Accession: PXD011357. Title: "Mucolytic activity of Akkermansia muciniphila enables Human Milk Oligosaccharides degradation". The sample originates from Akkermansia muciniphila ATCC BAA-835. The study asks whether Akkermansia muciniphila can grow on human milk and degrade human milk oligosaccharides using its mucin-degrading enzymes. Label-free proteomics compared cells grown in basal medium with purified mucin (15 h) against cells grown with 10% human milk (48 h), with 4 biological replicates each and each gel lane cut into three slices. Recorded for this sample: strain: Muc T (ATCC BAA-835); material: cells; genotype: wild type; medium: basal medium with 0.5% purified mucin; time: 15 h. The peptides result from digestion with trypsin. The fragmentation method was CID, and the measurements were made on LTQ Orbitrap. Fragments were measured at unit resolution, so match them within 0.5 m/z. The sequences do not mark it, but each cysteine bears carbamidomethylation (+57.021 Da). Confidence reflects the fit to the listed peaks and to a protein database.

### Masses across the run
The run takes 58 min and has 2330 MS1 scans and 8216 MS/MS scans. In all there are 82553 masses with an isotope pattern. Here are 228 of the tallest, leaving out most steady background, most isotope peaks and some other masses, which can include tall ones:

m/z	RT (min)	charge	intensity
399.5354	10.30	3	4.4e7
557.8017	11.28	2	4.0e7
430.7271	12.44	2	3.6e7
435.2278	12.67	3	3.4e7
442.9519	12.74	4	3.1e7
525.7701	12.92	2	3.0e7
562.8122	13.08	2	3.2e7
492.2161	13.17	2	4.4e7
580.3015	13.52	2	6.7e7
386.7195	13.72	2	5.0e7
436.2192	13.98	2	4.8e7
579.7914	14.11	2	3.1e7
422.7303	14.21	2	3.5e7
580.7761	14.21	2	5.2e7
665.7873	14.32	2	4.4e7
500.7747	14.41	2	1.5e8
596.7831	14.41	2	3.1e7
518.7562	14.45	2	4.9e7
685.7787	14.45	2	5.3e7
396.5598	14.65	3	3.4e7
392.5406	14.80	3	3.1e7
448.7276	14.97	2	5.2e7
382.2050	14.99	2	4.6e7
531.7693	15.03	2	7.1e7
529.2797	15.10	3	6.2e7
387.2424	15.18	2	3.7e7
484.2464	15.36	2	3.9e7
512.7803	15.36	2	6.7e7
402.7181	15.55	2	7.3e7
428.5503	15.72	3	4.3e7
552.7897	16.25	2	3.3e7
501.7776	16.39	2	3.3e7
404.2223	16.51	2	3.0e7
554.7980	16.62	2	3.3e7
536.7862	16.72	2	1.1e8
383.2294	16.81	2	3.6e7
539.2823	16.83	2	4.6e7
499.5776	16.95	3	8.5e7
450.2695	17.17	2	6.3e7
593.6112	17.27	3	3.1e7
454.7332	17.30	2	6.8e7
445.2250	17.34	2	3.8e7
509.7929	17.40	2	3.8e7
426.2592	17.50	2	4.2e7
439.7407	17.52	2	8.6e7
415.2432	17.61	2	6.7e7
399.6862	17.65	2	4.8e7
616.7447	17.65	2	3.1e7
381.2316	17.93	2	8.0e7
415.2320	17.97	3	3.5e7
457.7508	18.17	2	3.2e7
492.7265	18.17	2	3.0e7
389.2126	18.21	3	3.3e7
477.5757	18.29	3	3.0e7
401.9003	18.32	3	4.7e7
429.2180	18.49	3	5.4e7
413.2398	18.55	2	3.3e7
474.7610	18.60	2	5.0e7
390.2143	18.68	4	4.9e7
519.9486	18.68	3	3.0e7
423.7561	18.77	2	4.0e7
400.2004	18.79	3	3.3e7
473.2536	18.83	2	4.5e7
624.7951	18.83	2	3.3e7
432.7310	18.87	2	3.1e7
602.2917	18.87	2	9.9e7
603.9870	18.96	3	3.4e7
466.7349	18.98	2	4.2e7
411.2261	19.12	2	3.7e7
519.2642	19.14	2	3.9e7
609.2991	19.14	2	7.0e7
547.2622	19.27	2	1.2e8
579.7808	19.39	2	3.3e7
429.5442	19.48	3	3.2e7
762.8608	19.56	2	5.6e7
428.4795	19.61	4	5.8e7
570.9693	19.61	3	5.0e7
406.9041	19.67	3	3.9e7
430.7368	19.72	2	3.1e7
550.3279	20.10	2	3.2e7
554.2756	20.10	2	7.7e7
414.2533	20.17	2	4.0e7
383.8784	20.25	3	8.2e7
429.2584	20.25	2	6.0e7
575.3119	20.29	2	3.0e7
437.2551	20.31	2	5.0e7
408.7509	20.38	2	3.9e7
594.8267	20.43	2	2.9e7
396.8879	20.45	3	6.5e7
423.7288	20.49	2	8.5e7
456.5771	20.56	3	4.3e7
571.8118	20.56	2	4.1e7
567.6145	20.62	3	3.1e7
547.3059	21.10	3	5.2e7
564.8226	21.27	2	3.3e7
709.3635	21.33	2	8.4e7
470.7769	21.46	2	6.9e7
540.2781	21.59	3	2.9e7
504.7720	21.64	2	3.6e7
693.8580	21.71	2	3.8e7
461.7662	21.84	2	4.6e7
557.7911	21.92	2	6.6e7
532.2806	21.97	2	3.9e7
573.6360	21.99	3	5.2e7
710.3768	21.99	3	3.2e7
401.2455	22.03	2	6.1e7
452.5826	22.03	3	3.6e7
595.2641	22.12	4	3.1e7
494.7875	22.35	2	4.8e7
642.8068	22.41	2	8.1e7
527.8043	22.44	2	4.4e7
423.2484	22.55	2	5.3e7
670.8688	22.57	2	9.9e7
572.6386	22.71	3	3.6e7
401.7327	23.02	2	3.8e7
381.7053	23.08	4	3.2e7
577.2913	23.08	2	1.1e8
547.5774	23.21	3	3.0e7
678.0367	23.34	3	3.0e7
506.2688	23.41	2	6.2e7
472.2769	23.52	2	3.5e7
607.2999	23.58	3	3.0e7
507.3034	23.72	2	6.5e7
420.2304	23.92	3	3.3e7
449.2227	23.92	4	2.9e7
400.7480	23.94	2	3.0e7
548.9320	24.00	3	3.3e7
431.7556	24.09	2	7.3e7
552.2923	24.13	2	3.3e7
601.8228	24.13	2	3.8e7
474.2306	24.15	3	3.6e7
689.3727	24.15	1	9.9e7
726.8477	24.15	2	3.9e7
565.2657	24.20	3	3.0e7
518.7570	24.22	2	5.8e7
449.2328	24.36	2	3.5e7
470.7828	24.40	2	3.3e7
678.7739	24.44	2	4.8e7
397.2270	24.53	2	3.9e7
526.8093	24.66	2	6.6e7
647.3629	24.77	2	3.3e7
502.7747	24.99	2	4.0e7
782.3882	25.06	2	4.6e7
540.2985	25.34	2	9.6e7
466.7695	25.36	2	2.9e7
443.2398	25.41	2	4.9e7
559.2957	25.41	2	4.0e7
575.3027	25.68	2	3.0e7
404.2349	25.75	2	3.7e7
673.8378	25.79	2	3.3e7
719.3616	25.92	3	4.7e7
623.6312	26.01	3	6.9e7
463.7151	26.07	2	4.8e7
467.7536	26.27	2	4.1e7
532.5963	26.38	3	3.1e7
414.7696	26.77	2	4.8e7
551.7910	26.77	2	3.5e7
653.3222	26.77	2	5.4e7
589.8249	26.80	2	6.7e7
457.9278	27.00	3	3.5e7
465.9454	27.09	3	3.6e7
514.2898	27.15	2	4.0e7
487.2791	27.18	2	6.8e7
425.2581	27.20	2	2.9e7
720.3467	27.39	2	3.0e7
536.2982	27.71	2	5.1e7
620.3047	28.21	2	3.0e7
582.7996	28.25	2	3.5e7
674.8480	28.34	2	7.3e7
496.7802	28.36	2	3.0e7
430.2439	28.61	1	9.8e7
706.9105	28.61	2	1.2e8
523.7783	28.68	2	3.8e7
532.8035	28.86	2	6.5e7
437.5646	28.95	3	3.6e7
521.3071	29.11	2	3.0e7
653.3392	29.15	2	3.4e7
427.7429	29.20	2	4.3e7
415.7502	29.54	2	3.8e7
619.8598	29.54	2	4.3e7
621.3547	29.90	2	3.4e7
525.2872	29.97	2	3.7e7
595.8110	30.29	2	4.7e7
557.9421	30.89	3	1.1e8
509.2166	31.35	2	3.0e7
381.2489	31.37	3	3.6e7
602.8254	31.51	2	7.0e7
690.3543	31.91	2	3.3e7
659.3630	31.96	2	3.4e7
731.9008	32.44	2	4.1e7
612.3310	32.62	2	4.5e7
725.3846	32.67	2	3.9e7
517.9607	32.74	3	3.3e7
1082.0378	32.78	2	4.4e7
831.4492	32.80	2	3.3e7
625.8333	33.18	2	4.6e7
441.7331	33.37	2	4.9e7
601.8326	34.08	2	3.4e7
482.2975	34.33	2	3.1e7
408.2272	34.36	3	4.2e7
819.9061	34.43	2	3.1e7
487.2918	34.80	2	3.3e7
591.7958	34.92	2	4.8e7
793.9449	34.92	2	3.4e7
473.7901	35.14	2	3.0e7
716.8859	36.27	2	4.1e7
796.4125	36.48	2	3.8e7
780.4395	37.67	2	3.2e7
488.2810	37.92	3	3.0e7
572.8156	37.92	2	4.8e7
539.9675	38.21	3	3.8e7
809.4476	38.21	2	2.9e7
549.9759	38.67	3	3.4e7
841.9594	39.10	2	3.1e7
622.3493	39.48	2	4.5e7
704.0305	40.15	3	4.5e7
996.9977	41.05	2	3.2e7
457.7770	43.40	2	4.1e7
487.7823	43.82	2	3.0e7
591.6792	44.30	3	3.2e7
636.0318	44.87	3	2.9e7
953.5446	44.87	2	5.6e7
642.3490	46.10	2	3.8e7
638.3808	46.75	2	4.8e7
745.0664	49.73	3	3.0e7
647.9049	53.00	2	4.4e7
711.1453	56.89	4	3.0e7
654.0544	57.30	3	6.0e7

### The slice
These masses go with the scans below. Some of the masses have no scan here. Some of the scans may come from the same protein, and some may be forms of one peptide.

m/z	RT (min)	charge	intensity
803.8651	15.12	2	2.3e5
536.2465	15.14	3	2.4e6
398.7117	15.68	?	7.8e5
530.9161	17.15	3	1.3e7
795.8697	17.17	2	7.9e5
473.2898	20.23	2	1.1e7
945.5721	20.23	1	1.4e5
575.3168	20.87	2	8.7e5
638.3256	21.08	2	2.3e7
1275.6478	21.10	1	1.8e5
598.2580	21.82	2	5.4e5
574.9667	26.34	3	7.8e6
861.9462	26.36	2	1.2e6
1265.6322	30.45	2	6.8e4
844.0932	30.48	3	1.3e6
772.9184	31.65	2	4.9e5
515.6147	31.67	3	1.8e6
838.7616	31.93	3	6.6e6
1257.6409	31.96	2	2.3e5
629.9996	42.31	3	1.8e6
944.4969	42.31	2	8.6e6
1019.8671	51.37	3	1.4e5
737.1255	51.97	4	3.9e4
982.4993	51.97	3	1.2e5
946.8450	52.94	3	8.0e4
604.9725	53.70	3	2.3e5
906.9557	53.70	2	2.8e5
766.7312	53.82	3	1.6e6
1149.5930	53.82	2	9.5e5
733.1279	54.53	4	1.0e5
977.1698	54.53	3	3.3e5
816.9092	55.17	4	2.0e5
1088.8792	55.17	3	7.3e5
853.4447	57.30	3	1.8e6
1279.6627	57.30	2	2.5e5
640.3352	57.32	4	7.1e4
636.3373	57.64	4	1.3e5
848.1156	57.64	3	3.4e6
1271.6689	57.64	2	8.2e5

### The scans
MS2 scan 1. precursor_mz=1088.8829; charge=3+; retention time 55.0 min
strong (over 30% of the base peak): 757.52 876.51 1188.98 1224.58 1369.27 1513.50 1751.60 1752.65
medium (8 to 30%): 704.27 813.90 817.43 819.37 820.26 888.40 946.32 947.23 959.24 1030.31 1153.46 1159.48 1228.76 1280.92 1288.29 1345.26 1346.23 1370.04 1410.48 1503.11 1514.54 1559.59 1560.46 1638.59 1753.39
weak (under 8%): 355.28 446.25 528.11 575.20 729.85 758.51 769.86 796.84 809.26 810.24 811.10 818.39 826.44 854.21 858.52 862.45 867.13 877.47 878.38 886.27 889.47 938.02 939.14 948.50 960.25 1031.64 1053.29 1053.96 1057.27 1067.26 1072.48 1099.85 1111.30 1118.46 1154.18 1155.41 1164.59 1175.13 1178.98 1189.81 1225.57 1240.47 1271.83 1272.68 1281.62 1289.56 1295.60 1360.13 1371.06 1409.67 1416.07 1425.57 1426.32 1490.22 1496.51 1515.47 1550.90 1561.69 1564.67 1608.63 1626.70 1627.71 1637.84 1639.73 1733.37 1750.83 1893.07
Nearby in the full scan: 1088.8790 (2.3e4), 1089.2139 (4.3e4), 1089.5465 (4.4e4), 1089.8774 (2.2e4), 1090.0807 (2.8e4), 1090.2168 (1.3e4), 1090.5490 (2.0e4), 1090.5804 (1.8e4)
What each peak is: 446.25 -> y3 +WLK, 575.20 -> y4 +E, 704.27 -> y5 +E, 817.43 -> y6 +L, 888.40 -> y7 +A, 959.24 -> y8 +A, 1030.31 -> y9 +A, 1159.48 -> y10 +E, 1288.29 -> y11 +E, 1513.50 -> y13 +PQ, 757.52 -> y13^2+, 1626.70 -> y14 +L, 813.90 -> y14^2+, 1228.76 -> y21^2+, 819.37 -> y21^3+, 1369.27 -> y24^2+ +PAL, 1425.57 -> y25^2+ +L, 1490.22 -> y26^2+ +E, 528.11 -> b5, 809.26 -> b8 +PAL, 1067.26 -> b10 +EE, 1638.59 -> b15, 820.26 -> b15^2+, 1751.60 -> b16 +L, 876.51 -> b16^2+, 1053.29 -> b19^2+ +PQE, 1153.46 -> b21^2+ +EA, 1188.98 -> b22^2+ +A, 1224.58 -> b23^2+ +A, 1280.92 -> b24^2+ +L, 1345.26 -> b25^2+ +E, 1410.48 -> b26^2+ +E, 1503.11 -> b27^2+ +W, 1559.59 -> b28^2+ +L, 1496.51 -> y13-NH3, 810.24 -> b8 isotope, 818.39 -> y6 isotope, 889.47 -> y7 isotope, 960.25 -> y8 isotope, 1514.54 -> y13 isotope, 1639.73 -> b15 isotope, 1752.65 -> b16 isotope
Possible peptides:
1. ADVELPALEEEQKDALPQEEAAALEEWLK	99%
From: Chaperone protein HtpG (htpG, B2UP42)

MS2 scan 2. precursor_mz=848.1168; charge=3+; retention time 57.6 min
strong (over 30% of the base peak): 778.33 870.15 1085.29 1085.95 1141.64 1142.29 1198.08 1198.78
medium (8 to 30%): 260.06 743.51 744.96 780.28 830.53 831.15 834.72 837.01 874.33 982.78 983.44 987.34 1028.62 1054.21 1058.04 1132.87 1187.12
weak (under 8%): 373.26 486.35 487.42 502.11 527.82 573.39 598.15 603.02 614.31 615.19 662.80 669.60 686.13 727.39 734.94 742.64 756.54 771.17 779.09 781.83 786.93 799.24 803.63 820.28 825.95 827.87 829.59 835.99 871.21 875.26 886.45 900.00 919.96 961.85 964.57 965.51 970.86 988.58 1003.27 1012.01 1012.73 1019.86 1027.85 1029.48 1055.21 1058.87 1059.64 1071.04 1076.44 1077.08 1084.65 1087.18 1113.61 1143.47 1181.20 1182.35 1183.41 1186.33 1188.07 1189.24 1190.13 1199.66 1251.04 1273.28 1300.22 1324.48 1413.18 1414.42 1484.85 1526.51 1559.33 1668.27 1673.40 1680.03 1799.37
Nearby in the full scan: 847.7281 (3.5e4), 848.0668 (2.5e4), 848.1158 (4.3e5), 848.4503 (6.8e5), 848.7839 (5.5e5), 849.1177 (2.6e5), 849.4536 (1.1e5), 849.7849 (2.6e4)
What each peak is: 486.35 -> y4, 614.31 -> y5 +Q, 743.51 -> y6 +E, 874.33 -> y7 +M, 987.34 -> y8 +L, 744.96 -> y13^2+, 780.28 -> y14^2+ +A, 837.01 -> y15^2+ +L, 1027.85 -> y19^2+, 603.02 -> b6, 771.17 -> b8 +PA, 870.15 -> b9 +V, 983.44 -> b10 +L, 1054.21 -> b11 +A, 1182.35 -> b12 +Q, 778.33 -> b16^2+, 834.72 -> b17^2+ +L, 1198.78 -> b23^2+, 260.06 -> y2 or b3, 1085.29 -> b21^2+ or y20^2+, 1132.87 -> b22-H2O^2+ or y21-H2O^2+, 1141.64 -> b22^2+ or y21^2+, 487.42 -> y4 isotope, 615.19 -> y5 isotope, 871.21 -> b9 isotope, 875.26 -> y7 isotope, 1055.21 -> b11 isotope, 1183.41 -> b12 isotope
Possible peptides:
1. AGMLDDPAVLAQSSQALMEQLLLK	99%
From: Chaperone protein HtpG (htpG, B2UP42)

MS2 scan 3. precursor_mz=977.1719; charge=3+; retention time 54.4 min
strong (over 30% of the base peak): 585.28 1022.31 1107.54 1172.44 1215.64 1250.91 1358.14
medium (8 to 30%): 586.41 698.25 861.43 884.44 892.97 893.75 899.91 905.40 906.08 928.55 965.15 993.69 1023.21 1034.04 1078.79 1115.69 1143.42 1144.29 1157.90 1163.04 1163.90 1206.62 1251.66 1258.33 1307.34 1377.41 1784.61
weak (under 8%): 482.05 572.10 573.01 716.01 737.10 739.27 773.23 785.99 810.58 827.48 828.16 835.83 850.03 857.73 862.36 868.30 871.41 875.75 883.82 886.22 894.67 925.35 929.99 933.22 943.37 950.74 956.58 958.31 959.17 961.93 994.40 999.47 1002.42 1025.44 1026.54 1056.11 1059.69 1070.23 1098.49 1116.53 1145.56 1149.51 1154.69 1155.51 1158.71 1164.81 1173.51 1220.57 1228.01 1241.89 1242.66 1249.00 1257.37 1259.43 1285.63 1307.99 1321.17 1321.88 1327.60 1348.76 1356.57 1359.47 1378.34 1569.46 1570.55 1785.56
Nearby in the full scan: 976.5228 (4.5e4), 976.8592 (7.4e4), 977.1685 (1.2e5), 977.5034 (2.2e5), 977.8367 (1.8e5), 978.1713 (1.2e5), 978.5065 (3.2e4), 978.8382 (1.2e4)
What each peak is: 871.41 -> y9, 928.55 -> y18^2+, 1022.31 -> y20^2+ +GM, 1107.54 -> y22^2+ +GI, 1157.90 -> y23^2+ +T, 1215.64 -> y24^2+ +D, 1250.91 -> y25^2+ +A, 1358.14 -> y27^2+ +TI, 906.08 -> y27^3+, 943.37 -> b10, 1206.62 -> y24-H2O^2+, 698.25 -> b7-H2O
Possible peptides:
1. TITIADTGIGMTEADLVENLGTIAHSGTK	90%
From: Chaperone protein HtpG (htpG, B2UP42)

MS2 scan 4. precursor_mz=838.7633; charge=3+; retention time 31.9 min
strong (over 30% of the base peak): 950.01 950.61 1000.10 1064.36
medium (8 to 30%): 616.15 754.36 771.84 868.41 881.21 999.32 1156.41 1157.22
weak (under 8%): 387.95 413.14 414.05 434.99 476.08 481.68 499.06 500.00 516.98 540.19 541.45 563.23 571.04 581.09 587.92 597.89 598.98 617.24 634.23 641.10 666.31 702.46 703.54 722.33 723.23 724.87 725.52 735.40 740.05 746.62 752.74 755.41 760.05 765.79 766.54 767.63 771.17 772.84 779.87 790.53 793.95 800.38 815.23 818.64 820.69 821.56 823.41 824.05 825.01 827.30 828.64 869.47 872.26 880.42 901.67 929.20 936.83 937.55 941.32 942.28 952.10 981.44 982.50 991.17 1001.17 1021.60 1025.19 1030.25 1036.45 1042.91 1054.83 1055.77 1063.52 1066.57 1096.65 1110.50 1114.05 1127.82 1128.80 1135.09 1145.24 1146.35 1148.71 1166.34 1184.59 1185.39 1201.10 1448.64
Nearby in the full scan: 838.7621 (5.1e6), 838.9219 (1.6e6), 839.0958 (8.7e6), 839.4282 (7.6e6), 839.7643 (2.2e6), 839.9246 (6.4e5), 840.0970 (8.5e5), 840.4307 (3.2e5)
What each peak is: 754.36 -> y7, 868.41 -> y8 +N, 981.44 -> y9 +L, 724.87 -> y13^2+, 950.01 -> y17^2+, 999.32 -> y18^2+ +V, 1064.36 -> y19^2+ +E, 1156.41 -> y21^2+ +GQ, 516.98 -> b5, 616.15 -> b6 +V, 881.21 -> b16^2+, 1135.09 -> b21^2+, 1184.59 -> b22^2+ +V, 499.06 -> b5-H2O, 617.24 -> b6 isotope, 755.41 -> y7 isotope, 869.47 -> y8 isotope, 982.50 -> y9 isotope
Possible peptides:
1. AMGQEVPESHPQLELNPSNPLVK	99%
From: Chaperone protein HtpG (htpG, B2UP42)

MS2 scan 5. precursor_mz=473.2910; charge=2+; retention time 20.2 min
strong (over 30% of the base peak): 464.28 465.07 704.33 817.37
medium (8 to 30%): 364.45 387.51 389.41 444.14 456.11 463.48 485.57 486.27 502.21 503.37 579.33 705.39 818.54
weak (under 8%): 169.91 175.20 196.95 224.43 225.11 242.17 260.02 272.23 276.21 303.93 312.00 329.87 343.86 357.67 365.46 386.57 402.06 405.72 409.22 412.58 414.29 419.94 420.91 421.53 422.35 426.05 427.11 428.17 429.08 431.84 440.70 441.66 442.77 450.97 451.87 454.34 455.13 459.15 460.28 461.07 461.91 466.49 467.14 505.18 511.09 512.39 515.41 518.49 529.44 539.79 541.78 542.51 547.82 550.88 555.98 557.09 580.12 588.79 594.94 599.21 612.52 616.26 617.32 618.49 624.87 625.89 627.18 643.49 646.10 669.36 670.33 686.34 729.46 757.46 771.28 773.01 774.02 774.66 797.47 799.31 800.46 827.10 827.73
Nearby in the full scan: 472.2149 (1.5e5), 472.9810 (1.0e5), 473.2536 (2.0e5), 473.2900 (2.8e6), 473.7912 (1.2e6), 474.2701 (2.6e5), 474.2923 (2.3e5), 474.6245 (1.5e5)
What each peak is: 276.21 -> y2 +TR, 502.21 -> y4 +II, 617.32 -> y5 +D, 704.33 -> y6 +S, 817.37 -> y7 +I, 242.17 -> b2 +KI, 444.14 -> b4 +SD, 670.33 -> b6 +II, 686.34 -> y6-H2O, 225.11 -> b2-NH3, 427.11 -> b4-NH3, 464.28 -> p-H2O^2+, 465.07 -> p-NH3^2+, 618.49 -> y5 isotope, 705.39 -> y6 isotope, 818.54 -> y7 isotope
Possible peptides:
1. KISDIITR	99%
From: Chaperone protein HtpG (htpG, B2UP42)

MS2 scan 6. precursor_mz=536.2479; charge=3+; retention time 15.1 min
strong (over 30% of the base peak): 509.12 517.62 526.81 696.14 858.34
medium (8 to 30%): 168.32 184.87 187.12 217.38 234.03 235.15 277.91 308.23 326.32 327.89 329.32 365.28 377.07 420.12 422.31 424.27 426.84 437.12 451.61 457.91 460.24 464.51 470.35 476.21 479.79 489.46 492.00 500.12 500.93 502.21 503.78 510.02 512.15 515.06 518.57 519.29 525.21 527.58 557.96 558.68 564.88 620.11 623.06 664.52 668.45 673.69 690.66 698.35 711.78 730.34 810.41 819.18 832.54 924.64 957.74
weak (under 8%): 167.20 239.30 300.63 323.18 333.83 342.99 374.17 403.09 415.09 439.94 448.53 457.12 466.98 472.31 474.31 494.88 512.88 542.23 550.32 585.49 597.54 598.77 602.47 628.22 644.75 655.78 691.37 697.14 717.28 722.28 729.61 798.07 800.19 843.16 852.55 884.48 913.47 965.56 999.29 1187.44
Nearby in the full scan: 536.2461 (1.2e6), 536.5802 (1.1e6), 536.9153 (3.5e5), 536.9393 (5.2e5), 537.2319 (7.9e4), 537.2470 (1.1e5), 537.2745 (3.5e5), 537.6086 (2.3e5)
What each peak is: 403.09 -> y3 +EVR, 474.31 -> y4 +A, 602.47 -> y5 +Q, 623.06 -> y10^2+, 673.69 -> y11^2+ +T, 492.00 -> b4, 858.34 -> b7 +THQ, 234.03 -> a2, 730.34 -> b6 or y12^2+
Possible peptides:
1. M[Oxidation]NTETHQFQAEVR	95%
From: Chaperone protein HtpG (htpG, B2UP42)

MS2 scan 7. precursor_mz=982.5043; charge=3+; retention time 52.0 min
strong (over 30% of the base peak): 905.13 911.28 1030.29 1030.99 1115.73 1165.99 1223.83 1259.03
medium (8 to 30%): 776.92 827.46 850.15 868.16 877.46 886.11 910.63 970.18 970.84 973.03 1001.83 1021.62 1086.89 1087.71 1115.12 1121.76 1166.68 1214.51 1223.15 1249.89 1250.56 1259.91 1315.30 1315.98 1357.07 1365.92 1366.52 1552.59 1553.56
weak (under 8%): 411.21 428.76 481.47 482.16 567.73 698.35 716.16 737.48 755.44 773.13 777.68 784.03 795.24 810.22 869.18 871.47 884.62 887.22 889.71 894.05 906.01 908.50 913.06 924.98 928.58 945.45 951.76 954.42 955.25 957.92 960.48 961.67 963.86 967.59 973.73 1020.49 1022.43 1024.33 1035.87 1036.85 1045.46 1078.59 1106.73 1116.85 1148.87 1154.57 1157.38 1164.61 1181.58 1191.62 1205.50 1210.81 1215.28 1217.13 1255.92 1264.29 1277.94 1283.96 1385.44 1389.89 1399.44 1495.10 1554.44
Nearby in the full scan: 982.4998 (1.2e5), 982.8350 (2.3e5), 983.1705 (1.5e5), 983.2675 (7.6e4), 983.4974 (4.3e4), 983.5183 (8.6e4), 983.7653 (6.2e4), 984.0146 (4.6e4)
Against scan 3, this peptide measures about 16.00 Da heavier. The peaks in common include that scan's y9 and y18^2+. Moved by the same mass, divided by the ion's charge: that scan's y20^2+ to 1030.29, y22^2+ to 1115.73, y23^2+ to 1165.99, y24^2+ to 1223.83, y25^2+ to 1259.03.
What each peak is: 871.47 -> y9, 928.58 -> y18^2+, 1001.83 -> y19^2+ +M[Oxidation], 1030.29 -> y20^2+ +G, 1086.89 -> y21^2+ +I, 1115.73 -> y22^2+ +G, 1165.99 -> y23^2+ +T, 1223.83 -> y24^2+ +D, 1259.03 -> y25^2+ +A, 1315.98 -> y26^2+ +I, 1366.52 -> y27^2+ +T, 911.28 -> y27^3+, 1191.62 -> b12, 1021.62 -> y20-H2O^2+, 698.35 -> b7-H2O, 755.44 -> b8-H2O, 1250.56 -> y25-NH3^2+ or y25-H2O^2+
Possible peptides:
1. TITIADTGIGM[Oxidation]TEADLVENLGTIAHSGTK	99%
From: Chaperone protein HtpG (htpG, B2UP42)

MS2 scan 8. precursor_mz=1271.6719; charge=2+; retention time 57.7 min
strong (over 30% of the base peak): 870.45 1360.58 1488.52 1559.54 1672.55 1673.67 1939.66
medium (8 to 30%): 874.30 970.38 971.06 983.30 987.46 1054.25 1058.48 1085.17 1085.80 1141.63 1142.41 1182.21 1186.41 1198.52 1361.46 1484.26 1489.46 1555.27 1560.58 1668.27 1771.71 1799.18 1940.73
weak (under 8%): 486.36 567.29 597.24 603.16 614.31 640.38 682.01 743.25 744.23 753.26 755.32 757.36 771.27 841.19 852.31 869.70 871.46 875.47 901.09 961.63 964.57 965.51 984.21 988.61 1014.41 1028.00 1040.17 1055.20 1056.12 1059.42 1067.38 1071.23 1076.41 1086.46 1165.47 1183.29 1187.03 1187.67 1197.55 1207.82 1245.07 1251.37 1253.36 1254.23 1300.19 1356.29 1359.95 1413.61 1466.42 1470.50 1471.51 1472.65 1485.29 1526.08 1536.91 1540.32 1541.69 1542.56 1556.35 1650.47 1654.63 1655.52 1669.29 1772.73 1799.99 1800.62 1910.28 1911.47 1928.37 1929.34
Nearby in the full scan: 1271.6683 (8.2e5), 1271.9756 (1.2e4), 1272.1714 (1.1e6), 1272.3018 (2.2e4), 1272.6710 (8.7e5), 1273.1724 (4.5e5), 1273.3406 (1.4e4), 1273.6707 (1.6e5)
Same neutral mass as scan 2, at another charge and at about the same time. Shared peaks include that scan's b10, b11, b12, y5, y6, y7, y8 and y19^2+.
What each peak is: 614.31 -> y5, 743.25 -> y6 +E, 874.30 -> y7 +M, 987.46 -> y8 +L, 1058.48 -> y9 +A, 1186.41 -> y10 +Q, 1360.58 -> y12 +SS, 1488.52 -> y13 +Q, 1559.54 -> y14 +A, 1672.55 -> y15 +L, 1771.71 -> y16 +V, 1939.66 -> y18 +PA, 1028.00 -> y19^2+ +D, 1085.80 -> y20^2+ +D, 603.16 -> b6, 870.45 -> b9 +PAV, 983.30 -> b10 +L, 1054.25 -> b11 +A, 1182.21 -> b12 +Q, 1356.29 -> b14 +SS, 1484.26 -> b15 +Q, 1555.27 -> b16 +A, 1470.50 -> y13-H2O, 1471.51 -> y13-NH3, 1541.69 -> y14-H2O, 1542.56 -> y14-NH3, 1654.63 -> y15-H2O, 1198.52 -> y22-H2O^2+, 682.01 -> b7-H2O, 753.26 -> b8-H2O, 852.31 -> b9-H2O, 1251.37 -> b13-H2O, 1466.42 -> b15-H2O, 1650.47 -> b17-H2O, 970.38 -> y18^2+ or y8-NH3, 744.23 -> y6 isotope, 871.46 -> b9 isotope, 875.47 -> y7 isotope, 984.21 -> b10 isotope, 988.61 -> y8 isotope, 1055.20 -> b11 isotope, 1059.42 -> y9 isotope, 1183.29 -> b12 isotope, 1361.46 -> y12 isotope, 1472.65 -> y13-NH3 isotope, 1485.29 -> b15 isotope, 1489.46 -> y13 isotope, 1556.35 -> b16 isotope, 1560.58 -> y14 isotope, 1673.67 -> y15 isotope, 1772.73 -> y16 isotope, 1940.73 -> y18 isotope
Possible peptides:
1. AGMLDDPAVLAQSSQALMEQLLLK	99%
From: Chaperone protein HtpG (htpG, B2UP42)

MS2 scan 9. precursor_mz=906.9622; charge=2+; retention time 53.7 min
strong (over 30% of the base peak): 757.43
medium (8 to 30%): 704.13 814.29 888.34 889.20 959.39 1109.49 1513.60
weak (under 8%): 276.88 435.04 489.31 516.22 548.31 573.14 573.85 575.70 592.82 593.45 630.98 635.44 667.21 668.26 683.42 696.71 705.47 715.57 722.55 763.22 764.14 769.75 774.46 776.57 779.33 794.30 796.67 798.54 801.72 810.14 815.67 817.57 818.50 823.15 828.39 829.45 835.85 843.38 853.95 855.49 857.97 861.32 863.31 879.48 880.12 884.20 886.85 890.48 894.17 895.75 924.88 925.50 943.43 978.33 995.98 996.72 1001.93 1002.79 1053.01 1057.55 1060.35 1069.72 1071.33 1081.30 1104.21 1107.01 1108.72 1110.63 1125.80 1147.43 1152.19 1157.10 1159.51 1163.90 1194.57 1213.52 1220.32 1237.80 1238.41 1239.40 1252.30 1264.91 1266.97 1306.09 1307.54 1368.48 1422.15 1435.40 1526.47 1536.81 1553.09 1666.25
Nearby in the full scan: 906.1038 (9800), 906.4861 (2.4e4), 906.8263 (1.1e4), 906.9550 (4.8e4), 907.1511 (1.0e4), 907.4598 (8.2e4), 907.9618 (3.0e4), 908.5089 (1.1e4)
Against scan 1, this peptide measures about 1451.72 Da lighter. The peaks in common include that scan's y5, y7, y8, y10, y13, y13^2+ and y14^2+.
What each peak is: 704.13 -> y5, 888.34 -> y7 +AL, 959.39 -> y8 +A, 1159.51 -> y10 +EA, 1513.60 -> y13 +PQE, 757.43 -> y13^2+, 814.29 -> y14^2+ +L, 1109.49 -> b11, 1238.41 -> b12 +E, 978.33 -> b10-H2O, 1110.63 -> b11 isotope
Possible peptides:
1. DALPQEEAAALEEWLK	90%
From: Chaperone protein HtpG (htpG, B2UP42)

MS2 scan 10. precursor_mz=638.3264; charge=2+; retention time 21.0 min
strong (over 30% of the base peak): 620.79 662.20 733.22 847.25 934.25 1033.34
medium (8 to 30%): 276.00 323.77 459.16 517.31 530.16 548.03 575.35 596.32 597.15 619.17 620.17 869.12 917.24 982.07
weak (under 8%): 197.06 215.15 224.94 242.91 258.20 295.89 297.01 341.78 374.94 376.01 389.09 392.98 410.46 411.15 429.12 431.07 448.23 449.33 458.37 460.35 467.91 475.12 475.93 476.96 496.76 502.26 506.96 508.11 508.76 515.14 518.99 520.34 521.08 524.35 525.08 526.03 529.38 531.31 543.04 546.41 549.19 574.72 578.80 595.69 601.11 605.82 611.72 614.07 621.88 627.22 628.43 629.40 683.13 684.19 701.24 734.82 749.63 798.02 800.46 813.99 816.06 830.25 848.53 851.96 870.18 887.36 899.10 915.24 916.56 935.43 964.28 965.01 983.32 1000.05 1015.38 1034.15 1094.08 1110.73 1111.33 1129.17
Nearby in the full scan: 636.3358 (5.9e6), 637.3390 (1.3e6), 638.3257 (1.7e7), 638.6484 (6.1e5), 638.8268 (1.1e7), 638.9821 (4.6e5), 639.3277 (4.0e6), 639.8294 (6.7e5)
What each peak is: 276.00 -> y2 +EK, 389.09 -> y3 +L, 575.35 -> y5 +DA, 662.20 -> y6 +S, 733.22 -> y7 +A, 847.25 -> y8 +N, 934.25 -> y9 +S, 1033.34 -> y10 +V, 517.31 -> y10^2+, 242.91 -> b2 +EL, 429.12 -> b4 +VS, 543.04 -> b5 +N, 701.24 -> b7 +AS, 917.24 -> y9-NH3, 1015.38 -> y10-H2O, 224.94 -> b2-H2O, 411.15 -> b4-H2O, 525.08 -> b5-H2O, 683.13 -> b7-H2O, 869.12 -> b9-H2O, 983.32 -> b10-NH3, 1111.33 -> b11-H2O, 935.43 -> y9 isotope, 1034.15 -> y10 isotope
Possible peptides:
1. ELVSNASDALEK	99%
From: Chaperone protein HtpG (htpG, B2UP42)

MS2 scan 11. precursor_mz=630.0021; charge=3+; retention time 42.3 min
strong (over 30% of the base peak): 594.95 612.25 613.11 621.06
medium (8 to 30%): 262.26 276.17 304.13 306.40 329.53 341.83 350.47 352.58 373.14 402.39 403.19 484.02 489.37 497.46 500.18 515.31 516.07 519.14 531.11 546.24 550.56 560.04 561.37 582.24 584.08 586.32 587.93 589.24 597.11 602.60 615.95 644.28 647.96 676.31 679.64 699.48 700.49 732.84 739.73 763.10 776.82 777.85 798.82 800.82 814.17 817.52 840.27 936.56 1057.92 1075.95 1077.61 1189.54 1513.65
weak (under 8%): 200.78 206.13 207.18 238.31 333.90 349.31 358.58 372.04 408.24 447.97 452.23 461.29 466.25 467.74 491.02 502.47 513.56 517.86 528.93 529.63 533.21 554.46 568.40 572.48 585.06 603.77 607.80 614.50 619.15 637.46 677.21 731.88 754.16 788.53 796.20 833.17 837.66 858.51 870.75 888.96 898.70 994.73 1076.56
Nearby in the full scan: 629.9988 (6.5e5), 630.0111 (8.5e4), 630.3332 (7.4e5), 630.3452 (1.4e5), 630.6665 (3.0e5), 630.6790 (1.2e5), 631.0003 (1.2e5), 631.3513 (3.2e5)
What each peak is: 262.26 -> y2 +SR, 489.37 -> y4 +NI, 699.48 -> y6 +PL, 528.93 -> y9^2+ +EDL, 572.48 -> y10^2+ +S, 679.64 -> y12^2+ +VD, 531.11 -> b5, 1076.56 -> b10, 1189.54 -> b11 +L, 594.95 -> b11^2+, 644.28 -> b12^2+ +P, 612.25 -> b6-H2O, 613.11 -> b6-NH3, 529.63 -> b10-H2O^2+, 586.32 -> b11-H2O^2+, 814.17 -> b15^2+ or y15^2+, 1513.65 -> y14 or b14
Possible peptides:
1. FLNGVVDSEDLPLNISR	99%
From: Chaperone protein HtpG (htpG, B2UP42)

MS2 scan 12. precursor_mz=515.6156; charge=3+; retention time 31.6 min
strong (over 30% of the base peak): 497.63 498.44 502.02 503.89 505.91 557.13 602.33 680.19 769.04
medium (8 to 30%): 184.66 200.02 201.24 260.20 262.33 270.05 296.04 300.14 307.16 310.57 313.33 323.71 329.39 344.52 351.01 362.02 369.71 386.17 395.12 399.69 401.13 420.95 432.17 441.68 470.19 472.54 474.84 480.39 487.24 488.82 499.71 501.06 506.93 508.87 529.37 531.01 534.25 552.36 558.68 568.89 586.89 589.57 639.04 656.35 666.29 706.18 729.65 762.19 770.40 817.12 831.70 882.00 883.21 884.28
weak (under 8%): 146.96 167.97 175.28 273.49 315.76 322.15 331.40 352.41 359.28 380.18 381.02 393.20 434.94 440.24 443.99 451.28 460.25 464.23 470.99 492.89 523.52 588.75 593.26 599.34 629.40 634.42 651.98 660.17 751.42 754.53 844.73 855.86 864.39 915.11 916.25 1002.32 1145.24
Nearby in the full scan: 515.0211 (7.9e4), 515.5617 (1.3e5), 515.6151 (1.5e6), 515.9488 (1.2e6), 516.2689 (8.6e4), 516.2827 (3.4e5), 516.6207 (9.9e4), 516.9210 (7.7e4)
What each peak is: 175.28 -> y1 +R, 729.65 -> y6, 502.02 -> y9^2+ +ASD, 558.68 -> y10^2+ +N, 602.33 -> y11^2+ +S, 651.98 -> y12^2+ +V, 501.06 -> b10^2+, 629.40 -> b12^2+ +EK
Possible peptides:
1. ELVSNASDALEKLR	90%
From: Chaperone protein HtpG (htpG, B2UP42)

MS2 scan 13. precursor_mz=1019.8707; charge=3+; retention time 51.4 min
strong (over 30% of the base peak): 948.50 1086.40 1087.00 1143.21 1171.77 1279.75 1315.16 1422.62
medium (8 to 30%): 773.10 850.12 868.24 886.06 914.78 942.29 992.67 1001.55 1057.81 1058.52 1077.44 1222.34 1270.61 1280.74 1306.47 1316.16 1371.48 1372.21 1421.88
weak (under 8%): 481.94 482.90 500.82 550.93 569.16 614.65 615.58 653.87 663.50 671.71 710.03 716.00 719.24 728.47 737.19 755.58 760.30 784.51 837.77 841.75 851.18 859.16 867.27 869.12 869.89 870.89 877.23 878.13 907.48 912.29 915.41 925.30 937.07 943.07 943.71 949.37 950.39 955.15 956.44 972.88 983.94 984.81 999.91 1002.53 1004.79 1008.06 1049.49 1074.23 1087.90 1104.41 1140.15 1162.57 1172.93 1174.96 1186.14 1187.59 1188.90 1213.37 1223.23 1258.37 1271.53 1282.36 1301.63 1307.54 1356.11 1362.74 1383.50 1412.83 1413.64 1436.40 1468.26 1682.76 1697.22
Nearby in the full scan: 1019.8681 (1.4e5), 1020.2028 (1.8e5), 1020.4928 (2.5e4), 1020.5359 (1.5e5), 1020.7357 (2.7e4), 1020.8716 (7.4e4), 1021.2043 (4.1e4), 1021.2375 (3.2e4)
Against scan 3, the neutral mass is about 128.10 Da heavier. Shifted by that mass, divided by the ion's charge: that scan's y18^2+ to 992.67 (y19^2+ here), y20^2+ to 1086.40 (y21^2+ here), y22^2+ to 1171.77 (y23^2+ here), y23^2+ to 1222.34 (y24^2+ here), y24^2+ to 1279.75 (y25^2+ here).
What each peak is: 942.29 -> y9, 784.51 -> y15^2+, 1682.76 -> y16 +D, 841.75 -> y16^2+, 992.67 -> y19^2+ +TEA, 1057.81 -> y20^2+ +M, 1086.40 -> y21^2+ +G, 1143.21 -> y22^2+ +I, 1171.77 -> y23^2+ +G, 1222.34 -> y24^2+ +T, 1279.75 -> y25^2+ +D, 1315.16 -> y26^2+ +A, 1371.48 -> y27^2+ +I, 914.78 -> y27^3+, 1422.62 -> y28^2+ +T, 948.50 -> y28^3+, 773.10 -> b8, 886.06 -> b9 +I, 1074.23 -> b11 +GM, 1058.52 -> b21^2+, 1077.44 -> y21-H2O^2+, 1270.61 -> y25-H2O^2+, 868.24 -> b9-H2O or y17-H2O^2+, 1306.47 -> y26-NH3^2+ or y26-H2O^2+
Possible peptides:
1. TITIADTGIGMTEADLVENLGTIAHSGTKK	99%
From: Chaperone protein HtpG (htpG, B2UP42)

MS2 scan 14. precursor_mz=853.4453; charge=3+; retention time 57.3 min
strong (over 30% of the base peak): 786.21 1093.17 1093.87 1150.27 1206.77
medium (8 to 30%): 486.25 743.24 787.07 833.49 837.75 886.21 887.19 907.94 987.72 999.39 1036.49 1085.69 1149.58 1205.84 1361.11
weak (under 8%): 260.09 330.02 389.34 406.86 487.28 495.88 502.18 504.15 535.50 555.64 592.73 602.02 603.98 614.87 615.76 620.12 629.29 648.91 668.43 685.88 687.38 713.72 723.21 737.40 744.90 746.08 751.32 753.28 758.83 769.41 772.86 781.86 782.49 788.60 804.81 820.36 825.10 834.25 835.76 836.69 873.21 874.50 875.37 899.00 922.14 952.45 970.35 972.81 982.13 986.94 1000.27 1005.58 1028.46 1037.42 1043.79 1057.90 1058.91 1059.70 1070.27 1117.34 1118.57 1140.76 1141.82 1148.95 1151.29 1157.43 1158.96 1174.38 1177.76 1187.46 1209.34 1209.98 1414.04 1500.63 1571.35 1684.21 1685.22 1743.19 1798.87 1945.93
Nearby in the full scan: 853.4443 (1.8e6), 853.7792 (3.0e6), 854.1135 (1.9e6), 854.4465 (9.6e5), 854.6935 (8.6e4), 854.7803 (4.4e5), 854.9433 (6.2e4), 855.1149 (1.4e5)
Relative to scan 8, the neutral mass is about 15.98 Da heavier. The peaks in common include scan 8's y6, y7, y8 and y20^2+. Moved by the same mass: that scan's b9 to 886.21, b10 to 999.39, b15 to 1500.63.
What each peak is: 260.09 -> y2 +LK, 486.25 -> y4 +LL, 743.24 -> y6 +EQ, 874.50 -> y7 +M, 987.72 -> y8 +L, 744.90 -> y13^2+, 922.14 -> y17^2+, 1085.69 -> y20^2+ +DDP, 504.15 -> b5, 886.21 -> b9, 999.39 -> b10 +L, 1500.63 -> b15, 786.21 -> b16^2+ +A, 1093.87 -> b21^2+, 1150.27 -> b22^2+ +L, 1206.77 -> b23^2+ +L, 875.37 -> y7 isotope, 887.19 -> b9 isotope, 1000.27 -> b10 isotope
Possible peptides:
1. AGM[Oxidation]LDDPAVLAQSSQALMEQLLLK	99%
From: Chaperone protein HtpG (htpG, B2UP42)

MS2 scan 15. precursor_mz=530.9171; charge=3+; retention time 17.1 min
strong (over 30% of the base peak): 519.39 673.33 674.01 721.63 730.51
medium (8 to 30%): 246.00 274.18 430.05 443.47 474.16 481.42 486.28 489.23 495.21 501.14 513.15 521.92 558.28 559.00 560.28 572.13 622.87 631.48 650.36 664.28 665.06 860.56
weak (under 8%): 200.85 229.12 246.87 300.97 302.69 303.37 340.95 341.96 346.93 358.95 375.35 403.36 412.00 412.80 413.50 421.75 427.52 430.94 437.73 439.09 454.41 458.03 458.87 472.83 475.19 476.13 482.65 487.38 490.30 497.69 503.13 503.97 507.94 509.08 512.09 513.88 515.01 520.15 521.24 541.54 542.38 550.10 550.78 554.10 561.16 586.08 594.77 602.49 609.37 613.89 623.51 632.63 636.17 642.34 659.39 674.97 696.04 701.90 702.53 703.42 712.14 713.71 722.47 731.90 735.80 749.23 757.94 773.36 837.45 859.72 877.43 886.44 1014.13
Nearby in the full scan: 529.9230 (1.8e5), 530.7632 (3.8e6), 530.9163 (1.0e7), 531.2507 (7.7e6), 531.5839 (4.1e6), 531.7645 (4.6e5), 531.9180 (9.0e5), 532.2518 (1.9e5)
Relative to scan 6, this peptide measures about 15.99 Da lighter. Recurring here: scan 6's y4, y10^2+ and y11^2+. Shifted by that mass: that scan's b4 to 476.13.
What each peak is: 274.18 -> y2 +VR, 474.16 -> y4 +AE, 749.23 -> y6 +FQ, 877.43 -> y7 +Q, 558.28 -> y9^2+ +TH, 622.87 -> y10^2+ +E, 673.33 -> y11^2+ +T, 730.51 -> y12^2+ +N, 246.00 -> b2 +MN, 476.13 -> b4 +TE, 495.21 -> b8^2+, 664.28 -> y11-H2O^2+, 560.28 -> b5-NH3, 486.28 -> b8-H2O^2+, 650.36 -> b11-H2O^2+, 475.19 -> y4 isotope, 561.16 -> b5-NH3 isotope
Possible peptides:
1. MNTETHQFQAEVR	99%
From: Chaperone protein HtpG (htpG, B2UP42)

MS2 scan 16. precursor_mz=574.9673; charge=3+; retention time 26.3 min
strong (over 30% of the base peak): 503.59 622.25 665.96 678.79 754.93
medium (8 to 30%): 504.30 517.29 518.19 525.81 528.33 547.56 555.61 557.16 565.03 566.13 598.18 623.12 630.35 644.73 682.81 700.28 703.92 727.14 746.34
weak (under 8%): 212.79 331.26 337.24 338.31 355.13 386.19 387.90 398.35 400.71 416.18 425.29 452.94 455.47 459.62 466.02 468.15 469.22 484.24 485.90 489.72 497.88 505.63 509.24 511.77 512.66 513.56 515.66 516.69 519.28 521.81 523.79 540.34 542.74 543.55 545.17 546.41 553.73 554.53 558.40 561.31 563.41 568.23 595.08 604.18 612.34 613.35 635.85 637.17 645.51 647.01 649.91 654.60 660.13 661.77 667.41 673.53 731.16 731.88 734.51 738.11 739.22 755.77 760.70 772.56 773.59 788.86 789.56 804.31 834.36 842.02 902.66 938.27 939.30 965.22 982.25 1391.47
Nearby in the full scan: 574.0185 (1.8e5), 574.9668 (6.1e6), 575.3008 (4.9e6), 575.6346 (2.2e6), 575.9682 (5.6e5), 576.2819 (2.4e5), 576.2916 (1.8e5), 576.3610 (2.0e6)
What each peak is: 416.18 -> y4, 517.29 -> y5 +T, 630.35 -> y6 +L, 746.34 -> b7, 511.77 -> b9^2+ +IY, 547.56 -> b10^2+ +A, 682.81 -> b13^2+ +LTG, 612.34 -> y6-H2O, 557.16 -> b5-NH3
Possible peptides:
1. MKEGQTAIYALTGPSR	98%
From: Chaperone protein HtpG (htpG, B2UP42)

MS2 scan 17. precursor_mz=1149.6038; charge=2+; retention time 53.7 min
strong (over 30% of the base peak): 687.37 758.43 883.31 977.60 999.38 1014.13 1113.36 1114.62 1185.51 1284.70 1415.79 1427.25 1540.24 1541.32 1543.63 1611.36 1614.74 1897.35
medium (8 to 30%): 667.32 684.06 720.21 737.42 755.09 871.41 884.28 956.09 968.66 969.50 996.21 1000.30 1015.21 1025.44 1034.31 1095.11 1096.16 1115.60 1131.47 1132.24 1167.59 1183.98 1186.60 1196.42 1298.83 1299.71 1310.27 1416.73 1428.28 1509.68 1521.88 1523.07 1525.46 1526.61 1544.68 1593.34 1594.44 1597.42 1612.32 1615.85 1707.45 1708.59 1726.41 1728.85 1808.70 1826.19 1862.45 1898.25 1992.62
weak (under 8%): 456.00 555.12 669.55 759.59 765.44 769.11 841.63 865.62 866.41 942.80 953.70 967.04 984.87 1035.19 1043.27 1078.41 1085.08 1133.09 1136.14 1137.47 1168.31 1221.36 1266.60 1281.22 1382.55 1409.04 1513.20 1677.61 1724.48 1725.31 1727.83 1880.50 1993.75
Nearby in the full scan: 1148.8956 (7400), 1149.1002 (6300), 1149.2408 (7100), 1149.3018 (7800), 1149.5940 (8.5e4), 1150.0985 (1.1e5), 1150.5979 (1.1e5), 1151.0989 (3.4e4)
What each peak is: 687.37 -> y6, 758.43 -> y7 +A, 871.41 -> y8 +I, 999.38 -> y9 +Q, 1114.62 -> y10 +D, 1185.51 -> y11 +A, 1284.70 -> y12 +V, 1415.79 -> y13 +M, 1543.63 -> y14 +Q, 1614.74 -> y15 +A, 1727.83 -> y16 +L, 977.60 -> y18^2+ +PE, 1034.31 -> y19^2+ +N, 684.06 -> b6, 755.09 -> b7 +A, 883.31 -> b8 +Q, 1014.13 -> b9 +M, 1113.36 -> b10 +V, 555.12 -> y5-H2O, 1266.60 -> y12-H2O, 1526.61 -> y14-NH3, 667.32 -> b6-NH3, 866.41 -> b8-NH3, 996.21 -> b9-H2O, 1808.70 -> b17-H2O, 1167.59 -> y11-H2O or b11-NH3, 759.59 -> y7 isotope, 884.28 -> b8 isotope, 1000.30 -> y9 isotope, 1015.21 -> b9 isotope, 1115.60 -> y10 isotope, 1186.60 -> y11 isotope, 1416.73 -> y13 isotope, 1544.68 -> y14 isotope, 1615.85 -> y15 isotope
Possible peptides:
1. TENPELAQMVADQIANTALLR	90%
From: Chaperone protein HtpG (htpG, B2UP42)

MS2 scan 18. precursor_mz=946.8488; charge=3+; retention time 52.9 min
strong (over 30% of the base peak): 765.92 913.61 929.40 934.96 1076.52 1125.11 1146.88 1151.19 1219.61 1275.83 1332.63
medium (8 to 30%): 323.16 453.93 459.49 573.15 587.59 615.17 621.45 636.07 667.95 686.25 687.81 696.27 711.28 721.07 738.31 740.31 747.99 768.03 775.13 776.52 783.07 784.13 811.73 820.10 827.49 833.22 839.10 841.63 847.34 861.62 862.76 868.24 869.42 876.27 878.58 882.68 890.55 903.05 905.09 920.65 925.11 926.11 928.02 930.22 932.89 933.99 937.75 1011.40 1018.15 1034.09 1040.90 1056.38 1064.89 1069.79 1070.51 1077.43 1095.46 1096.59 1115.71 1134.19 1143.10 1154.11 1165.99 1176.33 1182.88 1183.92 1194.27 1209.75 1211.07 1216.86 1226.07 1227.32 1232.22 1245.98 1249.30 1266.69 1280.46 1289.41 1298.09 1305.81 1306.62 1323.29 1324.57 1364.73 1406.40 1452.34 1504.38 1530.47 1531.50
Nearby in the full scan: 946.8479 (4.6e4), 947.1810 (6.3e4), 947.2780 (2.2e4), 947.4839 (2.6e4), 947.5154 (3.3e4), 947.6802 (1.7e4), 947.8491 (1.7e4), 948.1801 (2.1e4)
What each peak is: 929.40 -> y17^2+, 827.49 -> b15^2+, 1076.52 -> b20^2+, 1219.61 -> b23^2+ +NTA, 1332.63 -> b25^2+ +LL
Possible peptides:
1. LSALRTENPELAQMVADQIANTALLR	95%
From: Chaperone protein HtpG (htpG, B2UP42)

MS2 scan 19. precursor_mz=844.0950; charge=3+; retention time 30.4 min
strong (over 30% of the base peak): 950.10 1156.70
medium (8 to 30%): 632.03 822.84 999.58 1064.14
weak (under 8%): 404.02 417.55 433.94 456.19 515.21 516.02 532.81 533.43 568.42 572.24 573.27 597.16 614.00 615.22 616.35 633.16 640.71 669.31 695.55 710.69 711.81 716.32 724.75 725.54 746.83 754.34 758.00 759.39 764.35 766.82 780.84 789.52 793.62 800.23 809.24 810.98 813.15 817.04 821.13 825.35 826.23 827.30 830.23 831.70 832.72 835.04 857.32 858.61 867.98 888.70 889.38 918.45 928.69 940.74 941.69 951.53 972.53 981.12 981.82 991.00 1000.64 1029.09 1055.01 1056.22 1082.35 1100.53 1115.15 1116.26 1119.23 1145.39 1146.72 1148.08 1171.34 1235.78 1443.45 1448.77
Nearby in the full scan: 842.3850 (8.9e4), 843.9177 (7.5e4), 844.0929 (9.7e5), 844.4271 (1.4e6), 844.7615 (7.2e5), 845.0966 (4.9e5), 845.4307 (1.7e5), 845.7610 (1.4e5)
Relative to scan 4, this peptide measures about 16.00 Da heavier. The peaks in common include scan 4's y7, y17^2+, y18^2+, y19^2+ and y21^2+. Moved by the same mass: scan 4's b6 to 632.03.
What each peak is: 754.34 -> y7, 793.62 -> y14^2+, 950.10 -> y17^2+ +PES, 999.58 -> y18^2+ +V, 1064.14 -> y19^2+ +E, 1156.70 -> y21^2+ +GQ, 632.03 -> b6, 710.69 -> b13^2+, 831.70 -> b15^2+ +EL, 888.70 -> b16^2+ +N, 516.02 -> b5-NH3, 614.00 -> b6-H2O, 822.84 -> b15-H2O^2+, 633.16 -> b6 isotope
Possible peptides:
1. AM[Oxidation]GQEVPESHPQLELNPSNPLVK	99%
From: Chaperone protein HtpG (htpG, B2UP42)

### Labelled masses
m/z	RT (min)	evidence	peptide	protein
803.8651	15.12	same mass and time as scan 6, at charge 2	M[Oxidation]NTETHQFQAEVR	htpG
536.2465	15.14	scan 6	M[Oxidation]NTETHQFQAEVR	htpG
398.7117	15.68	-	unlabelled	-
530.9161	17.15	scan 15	MNTETHQFQAEVR	htpG
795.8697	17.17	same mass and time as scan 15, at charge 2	MNTETHQFQAEVR	htpG
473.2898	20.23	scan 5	KISDIITR	htpG
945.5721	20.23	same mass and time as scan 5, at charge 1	KISDIITR	htpG
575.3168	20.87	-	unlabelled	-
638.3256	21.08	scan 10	ELVSNASDALEK	htpG
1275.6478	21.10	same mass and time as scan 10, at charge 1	ELVSNASDALEK	htpG
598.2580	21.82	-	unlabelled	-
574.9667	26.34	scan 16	MKEGQTAIYALTGPSR	htpG
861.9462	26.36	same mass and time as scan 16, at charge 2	MKEGQTAIYALTGPSR	htpG
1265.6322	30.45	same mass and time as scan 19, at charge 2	AM[Oxidation]GQEVPESHPQLELNPSNPLVK	htpG
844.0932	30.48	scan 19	AM[Oxidation]GQEVPESHPQLELNPSNPLVK	htpG
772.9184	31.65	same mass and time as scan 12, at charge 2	ELVSNASDALEKLR	htpG
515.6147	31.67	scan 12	ELVSNASDALEKLR	htpG
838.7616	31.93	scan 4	AMGQEVPESHPQLELNPSNPLVK	htpG
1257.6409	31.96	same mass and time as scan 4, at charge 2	AMGQEVPESHPQLELNPSNPLVK	htpG
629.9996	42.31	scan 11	FLNGVVDSEDLPLNISR	htpG
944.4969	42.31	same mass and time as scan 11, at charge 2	FLNGVVDSEDLPLNISR	htpG
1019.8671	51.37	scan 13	TITIADTGIGMTEADLVENLGTIAHSGTKK	htpG
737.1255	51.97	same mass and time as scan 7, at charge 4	TITIADTGIGM[Oxidation]TEADLVENLGTIAHSGTK	htpG
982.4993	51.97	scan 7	TITIADTGIGM[Oxidation]TEADLVENLGTIAHSGTK	htpG
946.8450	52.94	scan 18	LSALRTENPELAQMVADQIANTALLR	htpG
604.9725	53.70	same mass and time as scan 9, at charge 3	DALPQEEAAALEEWLK	htpG
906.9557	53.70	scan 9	DALPQEEAAALEEWLK	htpG
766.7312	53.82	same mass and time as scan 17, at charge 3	TENPELAQMVADQIANTALLR	htpG
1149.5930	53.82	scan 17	TENPELAQMVADQIANTALLR	htpG
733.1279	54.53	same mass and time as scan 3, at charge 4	TITIADTGIGMTEADLVENLGTIAHSGTK	htpG
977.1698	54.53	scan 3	TITIADTGIGMTEADLVENLGTIAHSGTK	htpG
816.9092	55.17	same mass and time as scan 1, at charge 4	ADVELPALEEEQKDALPQEEAAALEEWLK	htpG
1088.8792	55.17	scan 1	ADVELPALEEEQKDALPQEEAAALEEWLK	htpG
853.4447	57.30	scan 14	AGM[Oxidation]LDDPAVLAQSSQALMEQLLLK	htpG
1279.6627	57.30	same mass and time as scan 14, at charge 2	AGM[Oxidation]LDDPAVLAQSSQALMEQLLLK	htpG
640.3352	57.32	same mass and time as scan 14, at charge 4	AGM[Oxidation]LDDPAVLAQSSQALMEQLLLK	htpG
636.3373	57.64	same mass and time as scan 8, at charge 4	AGMLDDPAVLAQSSQALMEQLLLK	htpG
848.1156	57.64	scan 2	AGMLDDPAVLAQSSQALMEQLLLK	htpG
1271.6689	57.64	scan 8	AGMLDDPAVLAQSSQALMEQLLLK	htpG

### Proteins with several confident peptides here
- Scans 1, 2, 3, 4, 5, 6, 7, 8, 9, 10, 11, 12, 13, 14, 15, 16, 17, 18 and 19: 14 peptides of Chaperone protein HtpG (htpG, B2UP42). These scans cover residues 1-13, 33-46, 74-103, 307-323, 334-341, 409-424, 472-500, 540-562 and 564-613 of its 613 residues.